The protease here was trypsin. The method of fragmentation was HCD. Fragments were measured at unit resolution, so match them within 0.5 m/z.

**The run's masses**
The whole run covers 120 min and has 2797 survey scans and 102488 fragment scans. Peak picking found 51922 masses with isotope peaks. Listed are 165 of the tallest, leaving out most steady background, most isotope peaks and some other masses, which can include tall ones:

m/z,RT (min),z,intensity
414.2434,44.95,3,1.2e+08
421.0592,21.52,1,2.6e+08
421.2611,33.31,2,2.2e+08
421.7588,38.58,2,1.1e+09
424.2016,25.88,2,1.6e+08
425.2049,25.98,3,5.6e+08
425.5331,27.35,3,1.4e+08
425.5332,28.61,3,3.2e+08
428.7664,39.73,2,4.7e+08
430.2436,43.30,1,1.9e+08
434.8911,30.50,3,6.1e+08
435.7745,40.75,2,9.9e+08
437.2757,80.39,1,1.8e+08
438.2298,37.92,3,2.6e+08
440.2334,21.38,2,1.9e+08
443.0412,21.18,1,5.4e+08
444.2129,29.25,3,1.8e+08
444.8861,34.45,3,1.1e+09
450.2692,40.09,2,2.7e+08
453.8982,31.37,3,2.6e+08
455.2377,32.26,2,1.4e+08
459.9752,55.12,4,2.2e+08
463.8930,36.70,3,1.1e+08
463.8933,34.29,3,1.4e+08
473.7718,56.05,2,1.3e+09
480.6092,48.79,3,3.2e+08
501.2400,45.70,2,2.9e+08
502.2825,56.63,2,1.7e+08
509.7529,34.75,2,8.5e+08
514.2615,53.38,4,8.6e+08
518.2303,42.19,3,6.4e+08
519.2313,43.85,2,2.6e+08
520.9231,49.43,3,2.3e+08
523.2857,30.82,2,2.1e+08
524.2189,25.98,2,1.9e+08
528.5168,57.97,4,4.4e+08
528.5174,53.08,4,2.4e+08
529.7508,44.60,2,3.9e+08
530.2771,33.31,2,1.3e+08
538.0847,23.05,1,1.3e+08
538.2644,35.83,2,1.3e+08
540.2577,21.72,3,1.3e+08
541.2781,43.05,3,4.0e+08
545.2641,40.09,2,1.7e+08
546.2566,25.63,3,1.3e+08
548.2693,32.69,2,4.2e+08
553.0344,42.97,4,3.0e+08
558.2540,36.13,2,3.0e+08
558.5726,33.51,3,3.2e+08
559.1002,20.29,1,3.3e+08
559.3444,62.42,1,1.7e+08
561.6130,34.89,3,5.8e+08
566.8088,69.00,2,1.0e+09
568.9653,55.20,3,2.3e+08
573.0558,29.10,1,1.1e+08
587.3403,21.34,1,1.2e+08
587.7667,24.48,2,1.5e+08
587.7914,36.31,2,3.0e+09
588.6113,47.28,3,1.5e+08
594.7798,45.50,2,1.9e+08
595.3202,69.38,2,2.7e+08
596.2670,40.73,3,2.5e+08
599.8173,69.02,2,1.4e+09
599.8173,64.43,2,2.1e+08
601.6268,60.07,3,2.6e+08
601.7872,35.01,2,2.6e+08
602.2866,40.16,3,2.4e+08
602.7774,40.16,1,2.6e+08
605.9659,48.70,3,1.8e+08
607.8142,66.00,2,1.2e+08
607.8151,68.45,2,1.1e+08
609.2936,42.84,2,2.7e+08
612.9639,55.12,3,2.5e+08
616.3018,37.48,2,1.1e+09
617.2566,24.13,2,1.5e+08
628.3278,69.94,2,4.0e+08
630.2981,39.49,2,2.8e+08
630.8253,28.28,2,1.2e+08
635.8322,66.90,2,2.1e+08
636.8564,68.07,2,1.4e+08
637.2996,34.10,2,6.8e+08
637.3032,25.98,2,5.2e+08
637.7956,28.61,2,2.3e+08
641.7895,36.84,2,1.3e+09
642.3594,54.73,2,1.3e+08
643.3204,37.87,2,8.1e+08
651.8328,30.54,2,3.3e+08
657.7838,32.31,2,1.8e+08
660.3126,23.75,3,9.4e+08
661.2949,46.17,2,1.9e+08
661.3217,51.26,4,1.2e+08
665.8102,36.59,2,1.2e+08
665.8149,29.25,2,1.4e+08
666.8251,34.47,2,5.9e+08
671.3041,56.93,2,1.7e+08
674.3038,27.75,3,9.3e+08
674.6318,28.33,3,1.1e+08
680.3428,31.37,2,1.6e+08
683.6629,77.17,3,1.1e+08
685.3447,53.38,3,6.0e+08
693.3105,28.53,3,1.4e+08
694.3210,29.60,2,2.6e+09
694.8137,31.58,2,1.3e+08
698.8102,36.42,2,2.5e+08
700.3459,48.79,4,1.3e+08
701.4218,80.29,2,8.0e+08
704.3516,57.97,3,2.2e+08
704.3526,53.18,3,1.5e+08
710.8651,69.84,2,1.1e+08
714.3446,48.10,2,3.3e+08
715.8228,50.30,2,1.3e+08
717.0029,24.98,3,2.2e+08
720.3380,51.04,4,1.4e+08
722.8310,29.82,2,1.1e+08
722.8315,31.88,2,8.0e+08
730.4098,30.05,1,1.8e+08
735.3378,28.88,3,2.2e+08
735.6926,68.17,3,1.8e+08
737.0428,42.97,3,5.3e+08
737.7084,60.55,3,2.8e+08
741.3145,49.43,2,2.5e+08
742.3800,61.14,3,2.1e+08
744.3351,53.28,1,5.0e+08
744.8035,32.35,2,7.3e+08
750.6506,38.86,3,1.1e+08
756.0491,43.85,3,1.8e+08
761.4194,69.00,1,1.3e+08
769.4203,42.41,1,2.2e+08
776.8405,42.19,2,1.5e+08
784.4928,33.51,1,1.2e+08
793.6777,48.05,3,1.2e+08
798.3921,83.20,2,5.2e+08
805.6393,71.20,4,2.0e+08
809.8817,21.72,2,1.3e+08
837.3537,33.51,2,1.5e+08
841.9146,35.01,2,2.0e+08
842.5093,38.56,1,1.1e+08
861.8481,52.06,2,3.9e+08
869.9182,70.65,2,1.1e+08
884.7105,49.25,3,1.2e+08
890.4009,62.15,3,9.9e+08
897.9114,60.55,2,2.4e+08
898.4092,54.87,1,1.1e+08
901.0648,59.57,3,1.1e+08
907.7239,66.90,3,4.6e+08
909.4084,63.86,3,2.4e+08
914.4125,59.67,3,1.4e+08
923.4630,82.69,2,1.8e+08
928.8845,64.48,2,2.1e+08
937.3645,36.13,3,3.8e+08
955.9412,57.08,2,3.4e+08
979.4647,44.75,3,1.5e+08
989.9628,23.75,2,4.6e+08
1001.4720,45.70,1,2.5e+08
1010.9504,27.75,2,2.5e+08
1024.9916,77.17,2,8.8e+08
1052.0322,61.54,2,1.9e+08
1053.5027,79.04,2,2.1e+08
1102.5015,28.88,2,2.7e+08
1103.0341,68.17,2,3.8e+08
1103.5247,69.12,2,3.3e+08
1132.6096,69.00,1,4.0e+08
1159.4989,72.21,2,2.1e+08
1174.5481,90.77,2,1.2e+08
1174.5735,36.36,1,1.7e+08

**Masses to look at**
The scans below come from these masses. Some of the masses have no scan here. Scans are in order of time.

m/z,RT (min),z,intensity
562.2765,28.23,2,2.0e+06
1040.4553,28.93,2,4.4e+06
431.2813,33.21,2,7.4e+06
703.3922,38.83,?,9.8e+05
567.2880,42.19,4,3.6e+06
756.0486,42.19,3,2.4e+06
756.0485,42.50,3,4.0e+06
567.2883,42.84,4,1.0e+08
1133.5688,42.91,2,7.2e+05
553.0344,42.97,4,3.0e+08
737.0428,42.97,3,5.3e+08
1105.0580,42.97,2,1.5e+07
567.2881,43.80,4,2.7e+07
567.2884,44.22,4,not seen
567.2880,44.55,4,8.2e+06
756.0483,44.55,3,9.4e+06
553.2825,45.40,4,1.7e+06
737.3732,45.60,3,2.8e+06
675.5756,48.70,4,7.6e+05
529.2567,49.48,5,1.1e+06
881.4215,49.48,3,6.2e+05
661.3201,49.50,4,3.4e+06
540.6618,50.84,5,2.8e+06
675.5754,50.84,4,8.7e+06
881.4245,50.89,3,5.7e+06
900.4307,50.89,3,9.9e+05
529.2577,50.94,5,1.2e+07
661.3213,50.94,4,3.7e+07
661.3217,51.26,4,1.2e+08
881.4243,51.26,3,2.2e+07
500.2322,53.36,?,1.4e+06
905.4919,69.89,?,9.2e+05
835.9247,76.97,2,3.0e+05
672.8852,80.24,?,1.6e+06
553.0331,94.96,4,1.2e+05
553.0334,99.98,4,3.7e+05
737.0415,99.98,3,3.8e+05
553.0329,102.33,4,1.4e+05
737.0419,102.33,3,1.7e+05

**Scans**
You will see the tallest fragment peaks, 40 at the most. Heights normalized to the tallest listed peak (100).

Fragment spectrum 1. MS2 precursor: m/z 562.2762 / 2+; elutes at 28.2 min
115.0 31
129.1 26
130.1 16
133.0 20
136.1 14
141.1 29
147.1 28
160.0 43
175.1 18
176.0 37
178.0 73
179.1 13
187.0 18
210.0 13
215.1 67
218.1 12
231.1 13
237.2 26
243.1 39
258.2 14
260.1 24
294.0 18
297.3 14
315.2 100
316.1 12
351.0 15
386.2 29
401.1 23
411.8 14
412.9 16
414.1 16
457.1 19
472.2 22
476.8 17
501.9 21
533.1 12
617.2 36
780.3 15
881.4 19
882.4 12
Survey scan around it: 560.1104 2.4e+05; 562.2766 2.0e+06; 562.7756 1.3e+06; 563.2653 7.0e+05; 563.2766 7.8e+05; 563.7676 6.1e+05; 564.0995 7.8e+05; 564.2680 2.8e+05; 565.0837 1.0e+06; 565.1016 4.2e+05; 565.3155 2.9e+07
Annotation:
* 129.1 = y1-H2O
* 136.1 = immonium Y
* 147.1 = y1
* 215.1 = a2
* 218.1 = y2
* 243.1 = b2
* 297.3 = y3-H2O
* 315.2 = y3
* 386.2 = y4
* 457.1 = y5
* 617.2 = y6
* 780.3 = y7
* 881.4 = y8
* 882.4 = y8 iso1
Leading candidate: LETYC(cam)AAPAK (high, 99%)

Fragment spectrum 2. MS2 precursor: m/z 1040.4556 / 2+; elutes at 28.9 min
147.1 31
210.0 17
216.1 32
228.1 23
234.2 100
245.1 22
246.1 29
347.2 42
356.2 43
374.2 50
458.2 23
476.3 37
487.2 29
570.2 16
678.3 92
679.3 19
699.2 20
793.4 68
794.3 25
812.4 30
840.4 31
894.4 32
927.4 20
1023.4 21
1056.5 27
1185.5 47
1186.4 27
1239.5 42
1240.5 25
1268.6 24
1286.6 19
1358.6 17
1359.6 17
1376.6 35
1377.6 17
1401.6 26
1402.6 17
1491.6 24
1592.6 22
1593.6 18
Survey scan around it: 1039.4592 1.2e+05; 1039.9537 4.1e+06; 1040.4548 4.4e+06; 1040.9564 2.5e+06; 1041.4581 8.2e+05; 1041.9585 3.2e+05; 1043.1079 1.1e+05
Annotation:
* 147.1 = y1
* 216.1 = b2
* 228.1 = y2-H2O
* 246.1 = y2
* 678.3 = y6
* 679.3 = y6 iso1
* 793.4 = y7
* 794.3 = y7 iso1
* 894.4 = y8 or b8
* 1023.4 = b9
Leading candidate: QSLMGTEFEYTDSESEVK (fairly high, 90%)

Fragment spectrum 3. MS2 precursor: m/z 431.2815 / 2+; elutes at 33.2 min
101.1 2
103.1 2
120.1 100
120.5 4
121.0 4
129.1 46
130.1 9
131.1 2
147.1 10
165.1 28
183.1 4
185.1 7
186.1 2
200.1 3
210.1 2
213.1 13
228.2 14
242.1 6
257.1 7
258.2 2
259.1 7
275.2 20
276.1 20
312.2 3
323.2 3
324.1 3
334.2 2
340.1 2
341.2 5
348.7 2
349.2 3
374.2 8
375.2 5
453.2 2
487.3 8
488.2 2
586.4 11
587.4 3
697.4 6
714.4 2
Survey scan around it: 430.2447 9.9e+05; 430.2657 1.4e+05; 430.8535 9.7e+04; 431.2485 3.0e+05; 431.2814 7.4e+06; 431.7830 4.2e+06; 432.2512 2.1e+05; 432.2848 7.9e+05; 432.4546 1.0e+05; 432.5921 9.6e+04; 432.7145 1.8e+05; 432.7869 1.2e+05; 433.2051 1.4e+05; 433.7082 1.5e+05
Annotation:
* 129.1 = y1-H2O
* 147.1 = y1
* 257.1 = y2-H2O
* 259.1 = b2-NH3
* 275.2 = y2
* 276.1 = b2
* 374.2 = y3
* 375.2 = b3
* 487.3 = y4
* 586.4 = y5
* 714.4 = y6
Leading candidate: FQVLVKK (high, 99%)

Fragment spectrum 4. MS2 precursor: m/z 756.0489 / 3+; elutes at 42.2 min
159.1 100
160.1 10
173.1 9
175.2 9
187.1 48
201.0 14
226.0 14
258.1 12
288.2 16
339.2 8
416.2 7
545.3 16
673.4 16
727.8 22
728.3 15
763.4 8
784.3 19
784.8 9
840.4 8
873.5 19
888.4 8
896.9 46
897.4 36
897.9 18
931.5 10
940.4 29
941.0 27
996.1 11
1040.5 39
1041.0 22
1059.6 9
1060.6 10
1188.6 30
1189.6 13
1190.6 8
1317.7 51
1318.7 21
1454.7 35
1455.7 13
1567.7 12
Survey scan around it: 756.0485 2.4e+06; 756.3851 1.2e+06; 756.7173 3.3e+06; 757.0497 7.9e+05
Annotation:
* 159.1 = a2
* 175.2 = y1
* 187.1 = b2
* 258.1 = b3
* 288.2 = y2
* 416.2 = y3
* 545.3 = y4
* 673.4 = y5
* 727.8 = y11^2
* 784.3 = y12^2
* 840.4 = y13-NH3^2
* 873.5 = y7
* 896.9 = y14^2
* 931.5 = b9-H2O or y15-H2O^2
* 940.4 = y15^2
* 996.1 = y16-H2O^2
* 1040.5 = y17^2
* 1059.6 = y8
* 1188.6 = y9
* 1317.7 = y10
* 1318.7 = y10 iso1
* 1454.7 = y11
* 1455.7 = y11 iso1
* 1567.7 = y12
Leading candidate: SVAESPQLHEEE(cam)SLKEQLR (medium, 80%); alternatively SVAESPQLHEE(cam)ESLKEQLR (very low, 5%)
Same sequence; the site is what is uncertain.

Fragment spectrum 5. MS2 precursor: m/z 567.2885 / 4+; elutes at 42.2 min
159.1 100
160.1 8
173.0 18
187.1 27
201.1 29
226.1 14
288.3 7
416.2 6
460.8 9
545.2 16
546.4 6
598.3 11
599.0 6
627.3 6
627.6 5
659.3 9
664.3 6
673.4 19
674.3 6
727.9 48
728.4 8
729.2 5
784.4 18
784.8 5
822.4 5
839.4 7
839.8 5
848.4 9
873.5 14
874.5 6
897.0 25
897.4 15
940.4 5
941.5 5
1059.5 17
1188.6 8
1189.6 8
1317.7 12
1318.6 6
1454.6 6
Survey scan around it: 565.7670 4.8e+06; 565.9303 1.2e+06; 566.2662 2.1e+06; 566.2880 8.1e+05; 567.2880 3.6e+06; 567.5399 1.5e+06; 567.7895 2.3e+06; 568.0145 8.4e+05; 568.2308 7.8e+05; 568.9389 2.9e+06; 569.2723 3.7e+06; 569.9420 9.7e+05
Annotation:
* 159.1 = a2
* 187.1 = b2
* 288.3 = y2
* 416.2 = y3
* 545.2 = y4
* 546.4 = y4 iso1
* 598.3 = y14^3
* 627.3 = y15^3
* 659.3 = y10^2
* 673.4 = y5
* 674.3 = y5 iso1
* 727.9 = y11^2
* 784.4 = y12^2
* 839.4 = y13-H2O^2
* 848.4 = y13^2
* 873.5 = y7
* 874.5 = y7 iso1
* 897.0 = y14^2
* 940.4 = y15^2
* 1059.5 = y8
* 1188.6 = y9
* 1189.6 = y9 iso1
* 1317.7 = y10
* 1318.6 = y10 iso1
* 1454.6 = y11
Leading candidate: SVAESPQLHEEE(cam)SLKEQLR (low, 55%); alternatively SVAESPQLHEE(cam)ESLKEQLR (very low, 20%); alternatively SVAESPQLHE(cam)EESLKEQLR (very low, 10%)
Same sequence; the site is what is uncertain.

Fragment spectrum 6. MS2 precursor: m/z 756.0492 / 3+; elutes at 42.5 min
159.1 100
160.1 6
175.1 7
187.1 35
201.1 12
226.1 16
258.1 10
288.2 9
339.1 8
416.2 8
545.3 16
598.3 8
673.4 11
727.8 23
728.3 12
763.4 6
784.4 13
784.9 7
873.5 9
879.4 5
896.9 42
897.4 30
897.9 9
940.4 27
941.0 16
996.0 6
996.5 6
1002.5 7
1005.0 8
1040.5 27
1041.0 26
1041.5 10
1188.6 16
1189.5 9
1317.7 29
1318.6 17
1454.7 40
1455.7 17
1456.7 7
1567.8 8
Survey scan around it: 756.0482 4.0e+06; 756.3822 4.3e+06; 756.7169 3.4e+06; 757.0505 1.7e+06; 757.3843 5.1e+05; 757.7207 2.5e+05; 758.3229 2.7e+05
Annotation:
* 159.1 = a2
* 175.1 = y1
* 187.1 = b2
* 258.1 = b3
* 288.2 = y2
* 416.2 = y3
* 545.3 = y4
* 598.3 = y14^3
* 673.4 = y5
* 727.8 = y11^2
* 784.9 = y12^2
* 873.5 = y7
* 896.9 = y14^2
* 940.4 = y15^2
* 996.0 = y16-H2O^2
* 1002.5 = y8
* 1005.0 = y16^2
* 1040.5 = y17^2
* 1188.6 = y9
* 1189.5 = y9 iso1
* 1317.7 = y10
* 1318.6 = y10 iso1
* 1454.7 = y11
* 1455.7 = y11 iso1
* 1567.8 = y12
Leading candidate: SVAESPQLHEE(cam)ESLKEQLR (low, 50%); alternatively SVAESPQLHEEE(cam)SLKEQLR (very low, 20%)
Same sequence; the site is what is uncertain.

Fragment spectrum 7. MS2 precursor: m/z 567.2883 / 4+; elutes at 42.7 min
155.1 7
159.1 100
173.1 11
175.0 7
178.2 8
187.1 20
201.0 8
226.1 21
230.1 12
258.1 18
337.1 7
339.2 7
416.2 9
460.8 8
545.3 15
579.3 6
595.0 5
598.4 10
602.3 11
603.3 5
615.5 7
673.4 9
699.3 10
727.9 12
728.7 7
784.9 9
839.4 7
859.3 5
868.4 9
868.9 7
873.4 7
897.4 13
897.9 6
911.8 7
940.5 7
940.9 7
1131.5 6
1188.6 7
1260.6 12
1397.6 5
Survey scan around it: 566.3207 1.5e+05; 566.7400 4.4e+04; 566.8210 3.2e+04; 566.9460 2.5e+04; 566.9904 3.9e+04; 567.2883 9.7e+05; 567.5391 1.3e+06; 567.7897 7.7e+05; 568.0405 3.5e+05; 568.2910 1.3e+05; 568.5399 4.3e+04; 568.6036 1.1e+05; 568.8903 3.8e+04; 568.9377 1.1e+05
Annotation:
* 159.1 = a2
* 175.0 = y1
* 187.1 = b2
* 230.1 = a3
* 258.1 = b3
* 337.1 = y5^2
* 416.2 = y3
* 545.3 = y4
* 598.4 = y14^3
* 673.4 = y5
* 699.3 = b7
* 727.9 = y11^2
* 784.9 = y12^2
* 839.4 = y13-H2O^2
* 873.4 = y7
* 897.4 = y14^2
* 940.5 = y15^2
* 1131.5 = y9
* 1260.6 = y10
Leading candidate: SVAESPQLH(cam)EEESLKEQLR (very low, 30%); alternatively SVAESPQLHEE(cam)ESLKEQLR (very low, 20%); alternatively SVAESPQLHEEE(cam)SLKEQLR (very low, 20%); alternatively SVAESPQLHE(cam)EESLKEQLR (very low, 5%)
Same sequence; the site is what is uncertain.

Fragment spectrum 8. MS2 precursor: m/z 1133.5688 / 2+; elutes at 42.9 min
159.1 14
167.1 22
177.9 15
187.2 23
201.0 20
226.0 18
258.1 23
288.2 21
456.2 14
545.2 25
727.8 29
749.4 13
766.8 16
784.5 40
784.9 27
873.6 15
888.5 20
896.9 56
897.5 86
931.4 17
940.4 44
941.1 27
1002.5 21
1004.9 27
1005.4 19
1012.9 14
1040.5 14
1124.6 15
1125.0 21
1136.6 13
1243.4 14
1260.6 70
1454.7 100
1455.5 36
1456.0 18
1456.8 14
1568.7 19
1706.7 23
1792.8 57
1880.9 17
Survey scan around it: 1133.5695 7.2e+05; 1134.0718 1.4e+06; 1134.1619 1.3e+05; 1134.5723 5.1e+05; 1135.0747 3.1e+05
Annotation:
* 159.1 = a2
* 187.2 = b2
* 258.1 = b3
* 288.2 = y2
* 456.2 = b5-H2O
* 545.2 = y4
* 727.8 = y11^2
* 784.5 = y12^2
* 873.6 = y7
* 896.9 = y14^2
* 931.4 = y15-H2O^2
* 940.4 = y15^2
* 1002.5 = y8
* 1004.9 = y16^2
* 1040.5 = y17^2
* 1124.6 = prec-H2O^2
* 1260.6 = y10
* 1454.7 = y11
* 1455.5 = y11 iso1
* 1792.8 = y14
Leading candidate: SVAESPQLH(cam)EEESLKEQLR (medium, 70%)

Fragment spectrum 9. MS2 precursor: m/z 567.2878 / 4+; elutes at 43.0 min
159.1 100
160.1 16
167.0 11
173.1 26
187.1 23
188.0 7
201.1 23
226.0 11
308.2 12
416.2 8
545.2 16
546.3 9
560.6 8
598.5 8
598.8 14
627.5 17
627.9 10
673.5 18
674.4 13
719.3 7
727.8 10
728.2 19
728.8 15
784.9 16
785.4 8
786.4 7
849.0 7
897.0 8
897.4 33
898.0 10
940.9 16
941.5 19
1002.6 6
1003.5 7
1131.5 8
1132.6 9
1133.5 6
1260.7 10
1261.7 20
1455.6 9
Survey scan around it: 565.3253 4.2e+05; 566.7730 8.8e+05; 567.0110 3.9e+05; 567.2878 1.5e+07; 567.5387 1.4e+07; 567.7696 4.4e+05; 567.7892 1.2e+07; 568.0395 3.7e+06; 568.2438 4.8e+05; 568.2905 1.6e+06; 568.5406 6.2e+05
Annotation:
* 159.1 = a2
* 187.1 = b2
* 416.2 = y3
* 545.2 = y4
* 598.5 = y14^3
* 627.5 = y15^3
* 673.5 = y5
* 728.2 = y11^2
* 784.9 = y12^2
* 897.4 = y14^2
* 940.9 = y15^2
* 1002.6 = y8
* 1131.5 = y9
* 1260.7 = y10
Leading candidate: SVAESPQLH(cam)EEESLKEQLR (medium, 65%); alternatively SVAESPQLHE(cam)EESLKEQLR (very low, 10%); alternatively SVAESPQLHEE(cam)ESLKEQLR (very low, 5%)
Same sequence; the site is what is uncertain.

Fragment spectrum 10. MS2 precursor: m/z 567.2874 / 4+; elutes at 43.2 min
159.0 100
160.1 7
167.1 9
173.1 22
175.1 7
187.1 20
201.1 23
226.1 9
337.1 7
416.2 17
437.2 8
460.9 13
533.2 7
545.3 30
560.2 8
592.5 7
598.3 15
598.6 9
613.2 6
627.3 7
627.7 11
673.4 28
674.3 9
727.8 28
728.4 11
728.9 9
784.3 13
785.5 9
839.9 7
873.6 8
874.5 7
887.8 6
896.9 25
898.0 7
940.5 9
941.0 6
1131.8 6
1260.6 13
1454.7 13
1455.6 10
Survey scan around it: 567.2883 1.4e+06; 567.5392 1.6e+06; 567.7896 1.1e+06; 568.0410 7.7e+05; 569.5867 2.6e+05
Annotation:
* 159.0 = a2
* 175.1 = y1
* 187.1 = b2
* 337.1 = y5^2
* 416.2 = y3
* 437.2 = y7^2
* 545.3 = y4
* 598.3 = y14^3
* 627.7 = y15^3
* 673.4 = y5
* 674.3 = y5 iso1
* 727.8 = y11^2
* 784.3 = y12^2 or a8
* 873.6 = y7
* 887.8 = y14-H2O^2
* 896.9 = y14^2
* 940.5 = y15^2
* 1131.8 = y9
* 1260.6 = y10
* 1454.7 = y11
* 1455.6 = y11 iso1
Leading candidate: SVAESPQLH(cam)EEESLKEQLR (low, 45%); alternatively SVAESPQLHE(cam)EESLKEQLR (very low, 15%); alternatively SVAESPQLHEE(cam)ESLKEQLR (very low, 10%); alternatively SVAESPQLHEEE(cam)SLKEQLR (very low, 10%)
Same sequence; the site is what is uncertain.

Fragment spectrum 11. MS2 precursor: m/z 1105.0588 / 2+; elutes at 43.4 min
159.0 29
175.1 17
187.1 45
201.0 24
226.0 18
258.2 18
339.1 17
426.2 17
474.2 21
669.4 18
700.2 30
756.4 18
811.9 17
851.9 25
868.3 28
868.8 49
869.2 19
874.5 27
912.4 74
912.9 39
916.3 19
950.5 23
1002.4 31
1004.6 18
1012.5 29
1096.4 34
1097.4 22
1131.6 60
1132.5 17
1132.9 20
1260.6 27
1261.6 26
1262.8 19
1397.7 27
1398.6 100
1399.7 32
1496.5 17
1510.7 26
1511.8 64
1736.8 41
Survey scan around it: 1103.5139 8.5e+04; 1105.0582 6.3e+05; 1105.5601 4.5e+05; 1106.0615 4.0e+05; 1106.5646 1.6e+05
Annotation:
* 159.0 = a2
* 175.1 = y1
* 187.1 = b2
* 258.2 = b3
* 474.2 = b5
* 756.4 = y12^2
* 868.8 = y14^2
* 912.4 = y15^2
* 1002.4 = y8
* 1096.4 = prec-H2O^2
* 1131.6 = y9
* 1132.5 = y9 iso1
* 1260.6 = y10
* 1261.6 = y10 iso1
* 1397.7 = y11
* 1510.7 = y12
Leading candidate: SVAESPQLHEEESLKEQLR (high, 99%)

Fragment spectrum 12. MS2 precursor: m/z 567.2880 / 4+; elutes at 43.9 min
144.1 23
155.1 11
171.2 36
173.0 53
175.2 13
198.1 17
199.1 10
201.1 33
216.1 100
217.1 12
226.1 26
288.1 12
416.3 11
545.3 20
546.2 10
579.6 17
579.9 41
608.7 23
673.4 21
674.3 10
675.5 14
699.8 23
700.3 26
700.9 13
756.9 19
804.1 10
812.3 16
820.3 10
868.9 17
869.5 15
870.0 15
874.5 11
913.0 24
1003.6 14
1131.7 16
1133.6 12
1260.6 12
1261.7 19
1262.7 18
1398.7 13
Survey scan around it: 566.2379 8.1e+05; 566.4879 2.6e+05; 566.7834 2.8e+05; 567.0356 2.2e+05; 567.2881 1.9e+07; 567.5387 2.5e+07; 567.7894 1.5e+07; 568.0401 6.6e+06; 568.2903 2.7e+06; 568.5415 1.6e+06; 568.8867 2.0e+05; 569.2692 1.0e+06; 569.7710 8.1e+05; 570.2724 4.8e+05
Compared with scan 11, the neutral mass is about 57.02 Da heavier. The peaks in common include scan 11's y1, y9, y10 and y14^2.
Annotation:
* 175.2 = y1
* 216.1 = a2
* 226.1 = b2-H2O
* 288.1 = y2
* 416.3 = y3
* 545.3 = y4
* 579.6 = y14^3
* 608.7 = y15^3
* 673.4 = y5
* 674.3 = y5 iso1
* 699.8 = y11^2
* 820.3 = y13^2
* 868.9 = y14^2
* 869.5 = b8
* 1131.7 = y9
* 1260.6 = y10
Leading candidate: (cam)-SVAESPQLHEEESLKEQLR (medium, 70%)

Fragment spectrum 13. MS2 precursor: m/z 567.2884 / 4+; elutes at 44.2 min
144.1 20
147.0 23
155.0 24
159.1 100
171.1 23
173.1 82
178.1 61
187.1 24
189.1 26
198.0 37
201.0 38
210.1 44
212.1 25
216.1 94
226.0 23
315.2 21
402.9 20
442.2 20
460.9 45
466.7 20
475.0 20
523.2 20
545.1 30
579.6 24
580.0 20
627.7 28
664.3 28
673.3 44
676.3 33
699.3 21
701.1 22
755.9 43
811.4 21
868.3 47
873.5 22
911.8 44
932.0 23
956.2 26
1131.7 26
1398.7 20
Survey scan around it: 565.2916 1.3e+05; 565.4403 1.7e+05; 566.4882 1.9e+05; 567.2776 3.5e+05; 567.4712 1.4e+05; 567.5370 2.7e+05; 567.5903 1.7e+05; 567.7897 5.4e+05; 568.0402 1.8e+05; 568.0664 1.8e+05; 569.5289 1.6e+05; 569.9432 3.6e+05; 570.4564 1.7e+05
Relative to scan 11, the neutral mass is about 57.02 Da heavier. Shared peaks include scan 11's y9, y12^2 and y14^2. Shifted by that mass: scan 11's b3 to 315.2.
Annotation:
* 216.1 = a2
* 226.0 = b2-H2O
* 315.2 = b3
* 466.7 = y11^3
* 545.1 = y4
* 579.6 = y14^3
* 673.3 = y5
* 699.3 = y11^2
* 755.9 = y12^2
* 868.3 = y14^2
* 873.5 = y7
* 911.8 = y15^2
* 1131.7 = y9
Leading candidate: (cam)-SVAESPQLHEEESLKEQLR (low, 60%); alternatively SVAE(cam)SPQLHEEESLKEQLR (very low, 10%)
Same sequence; the site is what is uncertain.

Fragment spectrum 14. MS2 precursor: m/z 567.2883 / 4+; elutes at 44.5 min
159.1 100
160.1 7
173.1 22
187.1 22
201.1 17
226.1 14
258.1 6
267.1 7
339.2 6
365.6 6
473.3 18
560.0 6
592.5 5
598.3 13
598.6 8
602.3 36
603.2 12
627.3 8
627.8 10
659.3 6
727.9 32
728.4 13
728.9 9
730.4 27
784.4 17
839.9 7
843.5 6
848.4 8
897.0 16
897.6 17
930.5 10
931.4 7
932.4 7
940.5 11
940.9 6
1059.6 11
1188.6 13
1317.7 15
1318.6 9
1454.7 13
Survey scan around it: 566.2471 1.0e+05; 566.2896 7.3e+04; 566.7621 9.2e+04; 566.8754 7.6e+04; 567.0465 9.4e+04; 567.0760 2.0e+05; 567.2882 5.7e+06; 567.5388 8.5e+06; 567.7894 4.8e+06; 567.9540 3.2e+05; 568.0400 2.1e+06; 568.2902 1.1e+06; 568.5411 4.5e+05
Annotation: none made
Leading candidate: none found

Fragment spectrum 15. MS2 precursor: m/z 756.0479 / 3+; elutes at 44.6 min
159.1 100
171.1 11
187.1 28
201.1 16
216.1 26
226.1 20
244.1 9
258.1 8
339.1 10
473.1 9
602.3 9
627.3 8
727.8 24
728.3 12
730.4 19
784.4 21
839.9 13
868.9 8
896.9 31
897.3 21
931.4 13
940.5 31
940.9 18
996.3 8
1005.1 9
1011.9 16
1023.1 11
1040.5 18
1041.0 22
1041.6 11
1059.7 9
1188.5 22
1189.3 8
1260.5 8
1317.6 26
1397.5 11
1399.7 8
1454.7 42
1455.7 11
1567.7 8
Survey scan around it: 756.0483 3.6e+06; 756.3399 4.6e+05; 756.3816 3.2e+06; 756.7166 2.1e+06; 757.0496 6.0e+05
Annotation: none made
Leading candidate: unknown

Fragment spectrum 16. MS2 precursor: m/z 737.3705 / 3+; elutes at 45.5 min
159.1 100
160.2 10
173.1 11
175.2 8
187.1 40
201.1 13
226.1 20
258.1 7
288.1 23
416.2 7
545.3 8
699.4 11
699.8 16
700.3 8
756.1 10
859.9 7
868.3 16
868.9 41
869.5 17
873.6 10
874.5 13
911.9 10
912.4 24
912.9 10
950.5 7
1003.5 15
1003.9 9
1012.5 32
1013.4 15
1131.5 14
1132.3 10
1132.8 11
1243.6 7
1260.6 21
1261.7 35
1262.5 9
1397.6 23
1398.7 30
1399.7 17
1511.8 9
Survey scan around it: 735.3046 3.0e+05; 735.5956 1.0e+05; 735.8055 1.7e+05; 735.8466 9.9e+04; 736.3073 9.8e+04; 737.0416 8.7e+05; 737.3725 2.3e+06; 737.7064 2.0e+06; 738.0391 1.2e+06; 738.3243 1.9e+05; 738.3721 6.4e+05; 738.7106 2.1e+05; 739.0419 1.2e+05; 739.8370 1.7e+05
Annotation:
* 159.1 = a2
* 175.2 = y1
* 187.1 = b2
* 258.1 = b3
* 288.1 = y2
* 416.2 = y3
* 545.3 = y4
* 699.8 = y11^2
* 756.1 = y12^2
* 859.9 = y14-H2O^2
* 868.9 = y14^2
* 873.6 = y7
* 912.4 = y15^2
* 950.5 = b9
* 1003.5 = y17-H2O^2
* 1012.5 = y17^2
* 1131.5 = y9
* 1132.3 = y9 iso1
* 1243.6 = y10-NH3
* 1260.6 = y10
* 1397.6 = y11
Leading candidate: SVAESPQ(deam)LHEEESLKEQLR (low, 45%); alternatively SVAESPQLHEEESLKEQ(deam)LR (very low, 15%)
Same sequence; the site is what is uncertain.

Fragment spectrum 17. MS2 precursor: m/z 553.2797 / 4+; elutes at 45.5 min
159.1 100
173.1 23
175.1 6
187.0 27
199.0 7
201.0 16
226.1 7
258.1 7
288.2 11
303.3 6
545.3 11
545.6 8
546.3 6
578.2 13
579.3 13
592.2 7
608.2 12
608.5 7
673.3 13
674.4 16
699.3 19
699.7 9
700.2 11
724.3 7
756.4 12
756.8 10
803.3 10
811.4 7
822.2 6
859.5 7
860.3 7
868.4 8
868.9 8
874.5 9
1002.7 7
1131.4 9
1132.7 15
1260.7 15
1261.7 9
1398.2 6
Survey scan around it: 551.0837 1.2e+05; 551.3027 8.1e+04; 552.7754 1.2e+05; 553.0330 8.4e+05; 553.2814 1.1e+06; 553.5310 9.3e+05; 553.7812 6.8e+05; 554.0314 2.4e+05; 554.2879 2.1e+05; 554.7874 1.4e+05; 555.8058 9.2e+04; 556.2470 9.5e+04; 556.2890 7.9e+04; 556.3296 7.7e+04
Against scan 11, the neutral mass is about 0.99 Da heavier. The peaks in common include scan 11's b2, b3, y1, y12^2 and y14^2.
Annotation:
* 159.1 = a2
* 175.1 = y1
* 187.0 = b2
* 258.1 = b3
* 288.2 = y2
* 674.4 = y5
* 699.3 = b7
* 699.7 = y11^2
* 756.4 = y12^2
* 811.4 = y13-H2O^2
* 868.9 = y14^2
* 874.5 = y7
* 1132.7 = y9
Leading candidate: SVAESPQLHEEESLKEQ(deam)LR (medium, 80%); alternatively SVAESPQ(deam)LHEEESLKEQLR (very low, 10%)
Same sequence; the site is what is uncertain.

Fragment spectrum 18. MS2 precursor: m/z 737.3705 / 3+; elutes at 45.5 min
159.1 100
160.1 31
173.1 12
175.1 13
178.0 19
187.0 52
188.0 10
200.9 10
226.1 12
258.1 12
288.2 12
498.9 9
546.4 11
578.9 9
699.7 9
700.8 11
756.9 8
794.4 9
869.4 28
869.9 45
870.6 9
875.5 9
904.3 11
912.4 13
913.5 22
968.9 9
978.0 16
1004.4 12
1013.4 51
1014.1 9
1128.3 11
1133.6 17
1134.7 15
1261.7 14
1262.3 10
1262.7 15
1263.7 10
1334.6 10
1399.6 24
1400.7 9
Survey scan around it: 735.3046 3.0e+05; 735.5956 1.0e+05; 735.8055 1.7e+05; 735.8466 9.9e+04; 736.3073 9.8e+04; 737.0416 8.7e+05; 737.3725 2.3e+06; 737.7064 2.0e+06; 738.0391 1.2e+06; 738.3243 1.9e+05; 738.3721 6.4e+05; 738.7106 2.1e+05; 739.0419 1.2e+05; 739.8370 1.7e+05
Relative to scan 11, this peptide measures about 0.99 Da heavier. Recurring here: scan 11's b2, b3, y1 and y15^2.
Annotation:
* 159.1 = a2
* 175.1 = y1
* 187.0 = b2
* 258.1 = b3
* 288.2 = y2
* 699.7 = y11^2
* 756.9 = y12^2
* 794.4 = b8-H2O
* 869.4 = y14^2
* 912.4 = y15^2
* 1261.7 = y10
Leading candidate: SVAESPQLHEEESLKEQ(deam)LR (fairly high, 95%)

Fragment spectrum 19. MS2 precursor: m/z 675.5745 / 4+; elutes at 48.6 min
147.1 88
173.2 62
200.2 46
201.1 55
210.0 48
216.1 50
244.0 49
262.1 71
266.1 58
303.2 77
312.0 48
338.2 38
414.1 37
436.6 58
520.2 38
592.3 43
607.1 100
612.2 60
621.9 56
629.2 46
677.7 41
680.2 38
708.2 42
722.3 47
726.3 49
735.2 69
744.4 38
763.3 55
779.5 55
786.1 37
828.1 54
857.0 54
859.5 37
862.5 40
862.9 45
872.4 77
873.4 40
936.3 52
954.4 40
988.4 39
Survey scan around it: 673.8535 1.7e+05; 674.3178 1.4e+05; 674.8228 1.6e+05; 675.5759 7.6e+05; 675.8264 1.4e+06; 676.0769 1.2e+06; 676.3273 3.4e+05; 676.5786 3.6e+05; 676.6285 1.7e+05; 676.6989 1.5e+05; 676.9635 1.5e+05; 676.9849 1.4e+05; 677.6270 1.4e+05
Annotation:
* 147.1 = y1
* 173.2 = a2
* 201.1 = b2
* 262.1 = y2
* 520.2 = y4
* 607.1 = y5
* 735.2 = y6
* 857.0 = b14^2
* 872.4 = y7
* 873.4 = y7 iso1
Leading candidate: LSQEFH(cam)SLEDKLDLDHKSEEDK (very low, 25%); alternatively LSQEFHSLE(cam)DKLDLDHKSEEDK (very low, 10%); alternatively LSQE(cam)FHSLEDKLDLDHKSEEDK (very low, 10%); alternatively LSQEFHSLED(cam)KLDLDHKSEEDK (very low, 5%)
Same sequence; the site is what is uncertain.

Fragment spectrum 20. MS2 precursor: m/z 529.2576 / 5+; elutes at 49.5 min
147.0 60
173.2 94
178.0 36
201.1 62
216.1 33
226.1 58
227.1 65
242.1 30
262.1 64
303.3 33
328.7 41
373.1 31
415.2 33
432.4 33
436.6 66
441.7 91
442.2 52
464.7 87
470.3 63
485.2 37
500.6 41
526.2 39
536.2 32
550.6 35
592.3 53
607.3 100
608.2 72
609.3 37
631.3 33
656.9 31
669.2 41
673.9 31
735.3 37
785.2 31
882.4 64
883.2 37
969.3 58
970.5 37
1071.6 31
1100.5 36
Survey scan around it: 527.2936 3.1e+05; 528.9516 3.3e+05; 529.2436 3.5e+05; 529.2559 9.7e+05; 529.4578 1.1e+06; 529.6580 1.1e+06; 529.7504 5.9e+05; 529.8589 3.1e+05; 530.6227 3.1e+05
Annotation:
* 147.0 = y1
* 173.2 = a2
* 201.1 = b2
* 262.1 = y2
* 415.2 = b7^2
* 536.2 = b9^2
* 607.3 = y5
* 735.3 = y6
* 1071.6 = b9
* 1100.5 = y9
Leading candidate: LSQEFHSLEDKLDLDHKSEEDK (high, 99%)

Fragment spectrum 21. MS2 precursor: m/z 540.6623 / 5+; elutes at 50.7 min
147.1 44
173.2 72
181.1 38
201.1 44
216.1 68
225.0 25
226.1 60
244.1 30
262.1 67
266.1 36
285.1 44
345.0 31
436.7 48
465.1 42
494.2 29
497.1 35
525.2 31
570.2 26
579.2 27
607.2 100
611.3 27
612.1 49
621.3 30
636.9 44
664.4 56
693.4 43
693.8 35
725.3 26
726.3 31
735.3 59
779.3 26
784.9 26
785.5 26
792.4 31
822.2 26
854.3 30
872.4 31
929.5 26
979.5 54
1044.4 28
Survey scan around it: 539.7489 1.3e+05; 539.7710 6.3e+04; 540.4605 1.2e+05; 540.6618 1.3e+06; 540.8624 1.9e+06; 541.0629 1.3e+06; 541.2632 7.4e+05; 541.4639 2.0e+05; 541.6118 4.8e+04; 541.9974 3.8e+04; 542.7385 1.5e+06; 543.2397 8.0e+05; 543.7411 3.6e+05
Annotation:
* 147.1 = y1
* 173.2 = a2
* 201.1 = b2
* 244.1 = y2-H2O
* 262.1 = y2
* 436.7 = y7^2
* 579.2 = y9^2
* 607.2 = y5
* 636.9 = y10^2
* 693.4 = y11^2
* 725.3 = b6-NH3
* 735.3 = y6
* 854.3 = y7-H2O
* 872.4 = y7
* 979.5 = y16^2
* 1044.4 = y8
Leading candidate: LSQEFHSLEDKLDLD(cam)HKSEEDK (very low, 25%); alternatively LSQEFHSLEDKLDLDH(cam)KSEEDK (very low, 20%); alternatively LSQEFHSLEDKLDLDHKSEE(cam)DK (very low, 10%); alternatively LSQEFHSLEDKLDLDHKSE(cam)EDK (very low, 10%)
Same sequence; the site is what is uncertain.

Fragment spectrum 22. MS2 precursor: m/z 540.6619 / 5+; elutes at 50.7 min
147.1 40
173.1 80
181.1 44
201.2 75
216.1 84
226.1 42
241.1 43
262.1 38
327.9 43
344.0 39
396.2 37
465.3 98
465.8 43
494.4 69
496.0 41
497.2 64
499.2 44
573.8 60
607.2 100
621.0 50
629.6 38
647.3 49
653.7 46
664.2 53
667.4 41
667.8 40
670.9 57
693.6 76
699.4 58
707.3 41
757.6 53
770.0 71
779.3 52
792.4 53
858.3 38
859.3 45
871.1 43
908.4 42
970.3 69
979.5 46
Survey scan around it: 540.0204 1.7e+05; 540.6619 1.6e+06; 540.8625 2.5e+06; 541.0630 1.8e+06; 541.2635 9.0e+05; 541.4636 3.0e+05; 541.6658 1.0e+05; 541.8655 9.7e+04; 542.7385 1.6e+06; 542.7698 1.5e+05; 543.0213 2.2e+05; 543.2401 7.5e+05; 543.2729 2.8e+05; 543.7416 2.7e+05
Annotation:
* 147.1 = y1
* 173.1 = a2
* 201.2 = b2
* 262.1 = y2
* 607.2 = y5
* 693.6 = y11^2
* 757.6 = y12^2
* 979.5 = y16^2
Leading candidate: LSQEFHSLEDKLDLDH(cam)KSEEDK (very low, 10%); alternatively LSQEFHSLEDKLDLDHKSE(cam)EDK (very low, 10%); alternatively LSQEFHSLEDKLDLDHKSEE(cam)DK (very low, 10%); alternatively LSQEFHSLEDKLDLDHK(cam)SEEDK (very low, 5%)
Same sequence; the site is what is uncertain.

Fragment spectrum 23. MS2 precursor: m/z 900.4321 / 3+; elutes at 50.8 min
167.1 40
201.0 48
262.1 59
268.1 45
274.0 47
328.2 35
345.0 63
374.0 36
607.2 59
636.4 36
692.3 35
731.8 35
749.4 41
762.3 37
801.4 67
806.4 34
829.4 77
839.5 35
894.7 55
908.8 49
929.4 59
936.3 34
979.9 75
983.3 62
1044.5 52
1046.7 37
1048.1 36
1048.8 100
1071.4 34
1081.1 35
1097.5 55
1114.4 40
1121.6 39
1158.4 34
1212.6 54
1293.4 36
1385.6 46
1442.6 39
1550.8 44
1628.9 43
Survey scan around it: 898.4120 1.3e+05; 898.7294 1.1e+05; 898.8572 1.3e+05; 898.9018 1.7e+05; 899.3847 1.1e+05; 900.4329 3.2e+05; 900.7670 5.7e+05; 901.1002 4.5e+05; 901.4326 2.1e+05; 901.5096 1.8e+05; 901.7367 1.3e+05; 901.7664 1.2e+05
Compared with scan 20, this peptide measures about 57.02 Da heavier. Recurring here: that scan's b2, b9, y2 and y5.
Annotation:
* 201.0 = b2
* 262.1 = y2
* 607.2 = y5
* 829.4 = b7
* 894.7 = prec-H2O^3
* 929.4 = y7
* 936.3 = y15^2
* 979.9 = y16^2
* 983.3 = b16^2
* 1044.5 = y8
* 1048.1 = y17^2
* 1071.4 = b9
* 1121.6 = y18^2
* 1293.4 = y21^2
* 1385.6 = y11
Leading candidate: LSQEFHSLEDKLDLDH(cam)KSEEDK (medium, 70%); alternatively LSQEFHSLEDKLDLDHK(cam)SEEDK (very low, 15%)
Same sequence; the site is what is uncertain.

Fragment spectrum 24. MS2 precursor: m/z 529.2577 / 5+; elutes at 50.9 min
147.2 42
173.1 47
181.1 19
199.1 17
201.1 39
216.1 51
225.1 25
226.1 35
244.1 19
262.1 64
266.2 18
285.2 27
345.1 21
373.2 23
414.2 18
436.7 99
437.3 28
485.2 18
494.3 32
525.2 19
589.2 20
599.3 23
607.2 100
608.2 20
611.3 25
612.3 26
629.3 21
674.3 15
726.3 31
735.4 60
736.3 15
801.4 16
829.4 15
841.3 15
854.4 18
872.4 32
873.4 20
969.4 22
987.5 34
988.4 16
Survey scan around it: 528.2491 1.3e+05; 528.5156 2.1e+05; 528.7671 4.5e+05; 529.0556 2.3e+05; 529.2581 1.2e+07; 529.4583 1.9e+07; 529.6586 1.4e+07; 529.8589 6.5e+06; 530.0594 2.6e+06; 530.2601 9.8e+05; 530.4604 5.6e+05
The same precursor as scan 20. Shared peaks include that scan's b2, y1, y2, y5 and y6.
Annotation:
* 147.2 = y1
* 173.1 = a2
* 201.1 = b2
* 244.1 = y2-H2O
* 262.1 = y2
* 373.2 = y3-H2O
* 436.7 = y7^2
* 494.3 = y8^2
* 589.2 = y5-H2O
* 607.2 = y5
* 608.2 = y5 iso1
* 735.4 = y6
* 736.3 = y6 iso1
* 801.4 = a7
* 829.4 = b7
* 854.4 = y7-H2O
* 872.4 = y7
* 873.4 = y7 iso1
* 969.4 = y8-H2O
* 987.5 = y8
* 988.4 = y8 iso1
Leading candidate: LSQEFHSLEDKLDLDHKSEEDK (fairly high, 90%)

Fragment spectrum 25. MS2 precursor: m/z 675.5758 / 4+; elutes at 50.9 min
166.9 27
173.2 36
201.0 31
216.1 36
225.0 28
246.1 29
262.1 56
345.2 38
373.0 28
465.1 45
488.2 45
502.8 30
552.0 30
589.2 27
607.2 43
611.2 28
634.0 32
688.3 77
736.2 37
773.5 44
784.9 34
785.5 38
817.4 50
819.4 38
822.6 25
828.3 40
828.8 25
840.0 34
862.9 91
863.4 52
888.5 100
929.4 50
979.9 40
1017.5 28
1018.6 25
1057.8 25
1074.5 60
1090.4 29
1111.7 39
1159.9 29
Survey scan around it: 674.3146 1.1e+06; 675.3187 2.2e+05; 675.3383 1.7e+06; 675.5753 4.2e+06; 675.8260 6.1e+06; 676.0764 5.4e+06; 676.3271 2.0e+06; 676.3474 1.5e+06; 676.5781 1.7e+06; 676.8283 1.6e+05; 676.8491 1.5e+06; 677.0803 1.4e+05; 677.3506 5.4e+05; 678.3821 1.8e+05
Annotation:
* 173.2 = a2
* 201.0 = b2
* 262.1 = y2
* 589.2 = y5-H2O
* 607.2 = y5
* 828.3 = b14^2
* 862.9 = y21^3
* 929.4 = y7
* 979.9 = y16^2
* 1090.4 = b18^2
Leading candidate: LSQEFHSLEDKLDLDH(cam)KSEEDK (very low, 30%); alternatively LSQEFHSLEDKLDLDHK(cam)SEEDK (very low, 5%)
Same sequence; the site is what is uncertain.

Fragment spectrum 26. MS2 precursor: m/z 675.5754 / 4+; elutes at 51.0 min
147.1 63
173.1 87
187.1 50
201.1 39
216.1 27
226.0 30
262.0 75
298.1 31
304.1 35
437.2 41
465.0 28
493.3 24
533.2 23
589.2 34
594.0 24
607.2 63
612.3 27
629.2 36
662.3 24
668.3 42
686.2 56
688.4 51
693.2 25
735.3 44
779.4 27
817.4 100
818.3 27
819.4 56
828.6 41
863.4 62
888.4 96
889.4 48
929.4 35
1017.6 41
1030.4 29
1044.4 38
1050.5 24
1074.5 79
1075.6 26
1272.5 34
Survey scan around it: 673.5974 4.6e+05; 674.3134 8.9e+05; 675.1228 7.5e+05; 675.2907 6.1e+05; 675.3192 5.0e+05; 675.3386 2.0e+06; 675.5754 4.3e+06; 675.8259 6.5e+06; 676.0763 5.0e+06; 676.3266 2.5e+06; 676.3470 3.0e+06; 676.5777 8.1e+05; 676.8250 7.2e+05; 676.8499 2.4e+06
Annotation: none made
Leading candidate: not identified

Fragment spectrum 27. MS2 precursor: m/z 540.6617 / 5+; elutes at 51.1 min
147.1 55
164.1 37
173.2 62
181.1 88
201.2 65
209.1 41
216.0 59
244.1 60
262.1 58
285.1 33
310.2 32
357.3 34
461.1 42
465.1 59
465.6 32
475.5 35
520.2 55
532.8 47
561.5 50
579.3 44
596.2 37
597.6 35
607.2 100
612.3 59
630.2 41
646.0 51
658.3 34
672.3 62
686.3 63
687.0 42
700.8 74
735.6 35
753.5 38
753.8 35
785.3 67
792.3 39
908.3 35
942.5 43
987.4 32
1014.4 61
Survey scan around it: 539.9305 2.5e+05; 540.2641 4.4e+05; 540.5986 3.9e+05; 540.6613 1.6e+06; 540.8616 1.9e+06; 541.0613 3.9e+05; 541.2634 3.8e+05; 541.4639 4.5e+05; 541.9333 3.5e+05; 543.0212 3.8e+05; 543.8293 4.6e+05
Annotation: none made
Leading candidate: unidentified

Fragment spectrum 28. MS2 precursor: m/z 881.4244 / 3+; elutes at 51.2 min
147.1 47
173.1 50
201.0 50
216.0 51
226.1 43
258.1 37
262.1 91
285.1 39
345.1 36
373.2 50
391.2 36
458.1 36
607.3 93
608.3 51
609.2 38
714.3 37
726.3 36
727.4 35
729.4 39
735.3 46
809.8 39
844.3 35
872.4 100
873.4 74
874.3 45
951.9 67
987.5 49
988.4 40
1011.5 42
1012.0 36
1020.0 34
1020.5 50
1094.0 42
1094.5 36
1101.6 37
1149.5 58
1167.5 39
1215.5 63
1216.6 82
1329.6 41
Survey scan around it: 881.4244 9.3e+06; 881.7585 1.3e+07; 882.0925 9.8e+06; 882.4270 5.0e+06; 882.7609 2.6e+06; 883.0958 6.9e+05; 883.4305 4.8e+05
Same neutral mass as scan 20, in a different charge state, but 2 min later. The peaks in common include scan 20's b2, y1, y2, y5 and y6.
Annotation:
* 147.1 = y1
* 173.1 = a2
* 201.0 = b2
* 262.1 = y2
* 391.2 = y3
* 458.1 = b4
* 607.3 = y5
* 714.3 = b12^2
* 729.4 = y12^2 or y18^3
* 735.3 = y6
* 872.4 = y7
* 987.5 = y8
* 988.4 = y8 iso1
* 1020.0 = y17^2
* 1215.5 = y10
Leading candidate: LSQEFHSLEDKLDLDHKSEEDK (high, 99%)

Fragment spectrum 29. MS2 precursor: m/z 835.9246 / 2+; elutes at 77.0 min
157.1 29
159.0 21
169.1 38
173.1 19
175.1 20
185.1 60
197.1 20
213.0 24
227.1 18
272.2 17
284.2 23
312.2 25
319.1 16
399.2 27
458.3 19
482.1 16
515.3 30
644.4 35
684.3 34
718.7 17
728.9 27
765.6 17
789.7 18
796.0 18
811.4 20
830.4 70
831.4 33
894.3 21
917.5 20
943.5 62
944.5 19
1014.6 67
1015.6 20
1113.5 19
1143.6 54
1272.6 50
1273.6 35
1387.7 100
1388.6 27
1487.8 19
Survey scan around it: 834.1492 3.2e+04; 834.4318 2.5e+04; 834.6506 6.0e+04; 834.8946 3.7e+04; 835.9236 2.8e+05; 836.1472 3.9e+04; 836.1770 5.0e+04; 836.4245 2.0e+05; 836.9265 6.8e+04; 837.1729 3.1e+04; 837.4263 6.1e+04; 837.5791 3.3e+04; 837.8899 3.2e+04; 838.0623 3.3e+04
Annotation:
* 157.1 = a2
* 159.0 = immonium W
* 175.1 = y1
* 185.1 = b2
* 284.2 = b3
* 399.2 = b4
* 515.3 = y4
* 644.4 = y5
* 830.4 = y6
* 831.4 = y6 iso1
* 943.5 = y7
* 944.5 = y7 iso1
* 1014.6 = y8
* 1015.6 = y8 iso1
* 1143.6 = y9
* 1272.6 = y10
* 1273.6 = y10 iso1
* 1387.7 = y11
* 1388.6 = y11 iso1
Leading candidate: SPVDEEALWEQLVR (high, 99%)

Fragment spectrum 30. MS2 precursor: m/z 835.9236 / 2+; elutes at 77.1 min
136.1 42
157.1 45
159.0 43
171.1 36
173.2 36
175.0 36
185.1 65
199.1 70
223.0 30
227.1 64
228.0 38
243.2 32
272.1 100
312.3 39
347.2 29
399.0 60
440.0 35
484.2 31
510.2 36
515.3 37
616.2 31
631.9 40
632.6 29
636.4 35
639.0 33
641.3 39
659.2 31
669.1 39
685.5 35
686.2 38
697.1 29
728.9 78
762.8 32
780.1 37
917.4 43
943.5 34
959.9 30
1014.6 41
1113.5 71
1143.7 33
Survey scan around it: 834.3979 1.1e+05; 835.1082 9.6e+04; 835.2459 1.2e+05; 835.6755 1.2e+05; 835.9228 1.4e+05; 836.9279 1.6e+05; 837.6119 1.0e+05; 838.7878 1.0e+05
Same precursor as scan 29 and at about the same time. Recurring here: that scan's b2, b4, y1, y4, y7, y8 and y9.
Annotation:
* 157.1 = a2
* 159.0 = immonium W
* 175.0 = y1
* 185.1 = b2
* 399.0 = b4
* 510.2 = b5-H2O
* 515.3 = y4
* 943.5 = y7
* 1014.6 = y8
* 1143.7 = y9
Leading candidate: SPVDEEALWEQLVR (high, 99%)

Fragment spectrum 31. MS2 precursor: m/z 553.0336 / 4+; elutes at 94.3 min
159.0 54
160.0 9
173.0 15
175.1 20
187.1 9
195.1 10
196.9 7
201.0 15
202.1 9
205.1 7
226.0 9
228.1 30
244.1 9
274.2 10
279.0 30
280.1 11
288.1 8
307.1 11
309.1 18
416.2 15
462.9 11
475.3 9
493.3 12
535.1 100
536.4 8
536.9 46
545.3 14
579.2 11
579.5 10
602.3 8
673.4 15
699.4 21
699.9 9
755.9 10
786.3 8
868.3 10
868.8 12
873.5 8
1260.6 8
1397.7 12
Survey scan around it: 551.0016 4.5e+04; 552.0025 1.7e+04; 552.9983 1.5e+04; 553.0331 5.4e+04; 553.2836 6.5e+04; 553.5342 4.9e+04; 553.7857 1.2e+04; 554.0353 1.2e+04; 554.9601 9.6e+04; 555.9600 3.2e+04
Same neutral mass as scan 11, at another charge, but 51 min later. Shared peaks include that scan's b2, y1, y10, y11 and y14^2.
Annotation:
* 159.0 = a2
* 175.1 = y1
* 187.1 = b2
* 288.1 = y2
* 416.2 = y3
* 475.3 = b9^2
* 545.3 = y4
* 579.5 = y14^3
* 673.4 = y5
* 699.4 = b7 or y11^2
* 755.9 = y12^2
* 786.3 = y6
* 868.8 = y14^2
* 873.5 = y7
* 1260.6 = y10
* 1397.7 = y11
Leading candidate: SVAESPQLHEEESLKEQLR (high, 99%)

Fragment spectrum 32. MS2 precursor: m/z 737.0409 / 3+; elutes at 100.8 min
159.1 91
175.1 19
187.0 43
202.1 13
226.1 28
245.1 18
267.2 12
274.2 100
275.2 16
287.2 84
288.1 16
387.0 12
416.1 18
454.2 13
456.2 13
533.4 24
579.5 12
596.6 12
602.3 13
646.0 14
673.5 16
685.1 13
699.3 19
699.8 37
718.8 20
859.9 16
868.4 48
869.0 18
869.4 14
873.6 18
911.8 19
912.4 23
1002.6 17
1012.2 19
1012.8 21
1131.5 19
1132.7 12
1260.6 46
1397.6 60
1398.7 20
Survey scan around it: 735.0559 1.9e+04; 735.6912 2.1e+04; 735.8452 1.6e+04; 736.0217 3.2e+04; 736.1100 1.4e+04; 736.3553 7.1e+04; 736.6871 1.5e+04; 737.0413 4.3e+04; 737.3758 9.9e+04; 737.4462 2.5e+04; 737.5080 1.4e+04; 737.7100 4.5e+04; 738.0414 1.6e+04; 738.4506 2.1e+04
The same neutral mass as scan 11, in a different charge state, but 57 min later. Recurring here: scan 11's b2, y1, y8, y9, y10, y11, y14^2 and y15^2.
Annotation:
* 159.1 = a2
* 175.1 = y1
* 187.0 = b2
* 416.1 = y3
* 456.2 = b5-H2O
* 579.5 = y14^3
* 673.5 = y5
* 699.8 = y11^2
* 859.9 = y14-NH3^2 or y14-H2O^2
* 868.4 = y14^2
* 873.6 = y7
* 912.4 = y15^2
* 1002.6 = y8
* 1012.2 = y17^2
* 1131.5 = y9
* 1132.7 = y9 iso1
* 1260.6 = y10
* 1397.6 = y11
* 1398.7 = y11 iso1
Leading candidate: SVAESPQLHEEESLKEQLR (high, 99%)

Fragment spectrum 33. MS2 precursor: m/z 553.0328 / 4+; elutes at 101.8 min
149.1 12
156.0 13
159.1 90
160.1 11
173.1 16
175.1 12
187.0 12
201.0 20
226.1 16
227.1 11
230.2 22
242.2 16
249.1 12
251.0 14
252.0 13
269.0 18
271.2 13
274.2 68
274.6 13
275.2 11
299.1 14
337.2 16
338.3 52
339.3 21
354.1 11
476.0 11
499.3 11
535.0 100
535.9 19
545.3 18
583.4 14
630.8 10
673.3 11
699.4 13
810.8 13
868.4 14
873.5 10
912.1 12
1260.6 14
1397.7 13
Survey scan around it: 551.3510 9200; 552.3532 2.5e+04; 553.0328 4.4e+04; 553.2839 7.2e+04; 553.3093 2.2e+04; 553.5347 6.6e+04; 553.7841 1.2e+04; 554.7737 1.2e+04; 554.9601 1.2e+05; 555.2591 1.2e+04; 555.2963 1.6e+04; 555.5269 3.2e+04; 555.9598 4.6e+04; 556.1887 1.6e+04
The same neutral mass as scan 11, in a different charge state, but 58 min later. Shared peaks include scan 11's b2, y1, y10, y11, y14^2 and y15^2.
Annotation:
* 159.1 = a2
* 175.1 = y1
* 187.0 = b2
* 230.2 = a3
* 271.2 = y2-NH3
* 337.2 = y5^2
* 545.3 = y4
* 630.8 = y10^2
* 673.3 = y5
* 699.4 = y11^2 or b7
* 868.4 = y14^2
* 873.5 = y7
* 912.1 = y15^2
* 1260.6 = y10
* 1397.7 = y11
Leading candidate: SVAESPQLHEEESLKEQLR (high, 99%)

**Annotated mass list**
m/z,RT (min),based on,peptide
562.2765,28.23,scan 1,LETYC(cam)AAPAK
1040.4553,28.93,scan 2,QSLMGTEFEYTDSESEVK
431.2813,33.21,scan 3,FQVLVKK
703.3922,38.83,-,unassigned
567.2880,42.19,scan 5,SVAESPQLHEEE(cam)SLKEQLR (site uncertain)
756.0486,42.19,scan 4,SVAESPQLHEEE(cam)SLKEQLR (site uncertain)
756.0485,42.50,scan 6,SVAESPQLHEE(cam)ESLKEQLR (uncertain)
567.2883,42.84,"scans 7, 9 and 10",SVAESPQLH(cam)EEESLKEQLR (site uncertain)
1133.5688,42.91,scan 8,SVAESPQLH(cam)EEESLKEQLR (uncertain)
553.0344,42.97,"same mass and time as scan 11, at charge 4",SVAESPQLHEEESLKEQLR
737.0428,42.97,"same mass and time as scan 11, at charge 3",SVAESPQLHEEESLKEQLR
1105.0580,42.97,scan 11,SVAESPQLHEEESLKEQLR
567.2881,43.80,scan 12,(cam)-SVAESPQLHEEESLKEQLR (uncertain)
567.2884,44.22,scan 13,(cam)-SVAESPQLHEEESLKEQLR (uncertain)
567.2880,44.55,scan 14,unassigned
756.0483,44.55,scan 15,unassigned
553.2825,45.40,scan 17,SVAESPQLHEEESLKEQ(deam)LR (site uncertain)
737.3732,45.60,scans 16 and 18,SVAESPQLHEEESLKEQ(deam)LR
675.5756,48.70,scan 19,LSQEFH(cam)SLEDKLDLDHKSEEDK (only a guess)
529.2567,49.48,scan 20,LSQEFHSLEDKLDLDHKSEEDK
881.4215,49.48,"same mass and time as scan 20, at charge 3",LSQEFHSLEDKLDLDHKSEEDK
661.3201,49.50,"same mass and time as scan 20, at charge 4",LSQEFHSLEDKLDLDHKSEEDK
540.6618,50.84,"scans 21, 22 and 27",LSQEFHSLEDKLDLD(cam)HKSEEDK (only a guess)
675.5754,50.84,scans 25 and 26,LSQEFHSLEDKLDLDH(cam)KSEEDK (only a guess)
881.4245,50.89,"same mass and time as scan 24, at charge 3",LSQEFHSLEDKLDLDHKSEEDK
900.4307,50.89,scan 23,LSQEFHSLEDKLDLDH(cam)KSEEDK (site uncertain)
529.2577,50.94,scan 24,LSQEFHSLEDKLDLDHKSEEDK
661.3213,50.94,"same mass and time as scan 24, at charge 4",LSQEFHSLEDKLDLDHKSEEDK
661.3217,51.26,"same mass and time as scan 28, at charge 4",LSQEFHSLEDKLDLDHKSEEDK
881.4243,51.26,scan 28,LSQEFHSLEDKLDLDHKSEEDK
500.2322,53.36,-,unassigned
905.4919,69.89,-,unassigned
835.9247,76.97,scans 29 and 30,SPVDEEALWEQLVR
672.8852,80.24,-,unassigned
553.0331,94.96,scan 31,SVAESPQLHEEESLKEQLR
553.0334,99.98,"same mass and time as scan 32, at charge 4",SVAESPQLHEEESLKEQLR
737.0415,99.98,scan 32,SVAESPQLHEEESLKEQLR
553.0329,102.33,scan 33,SVAESPQLHEEESLKEQLR
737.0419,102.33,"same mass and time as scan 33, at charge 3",SVAESPQLHEEESLKEQLR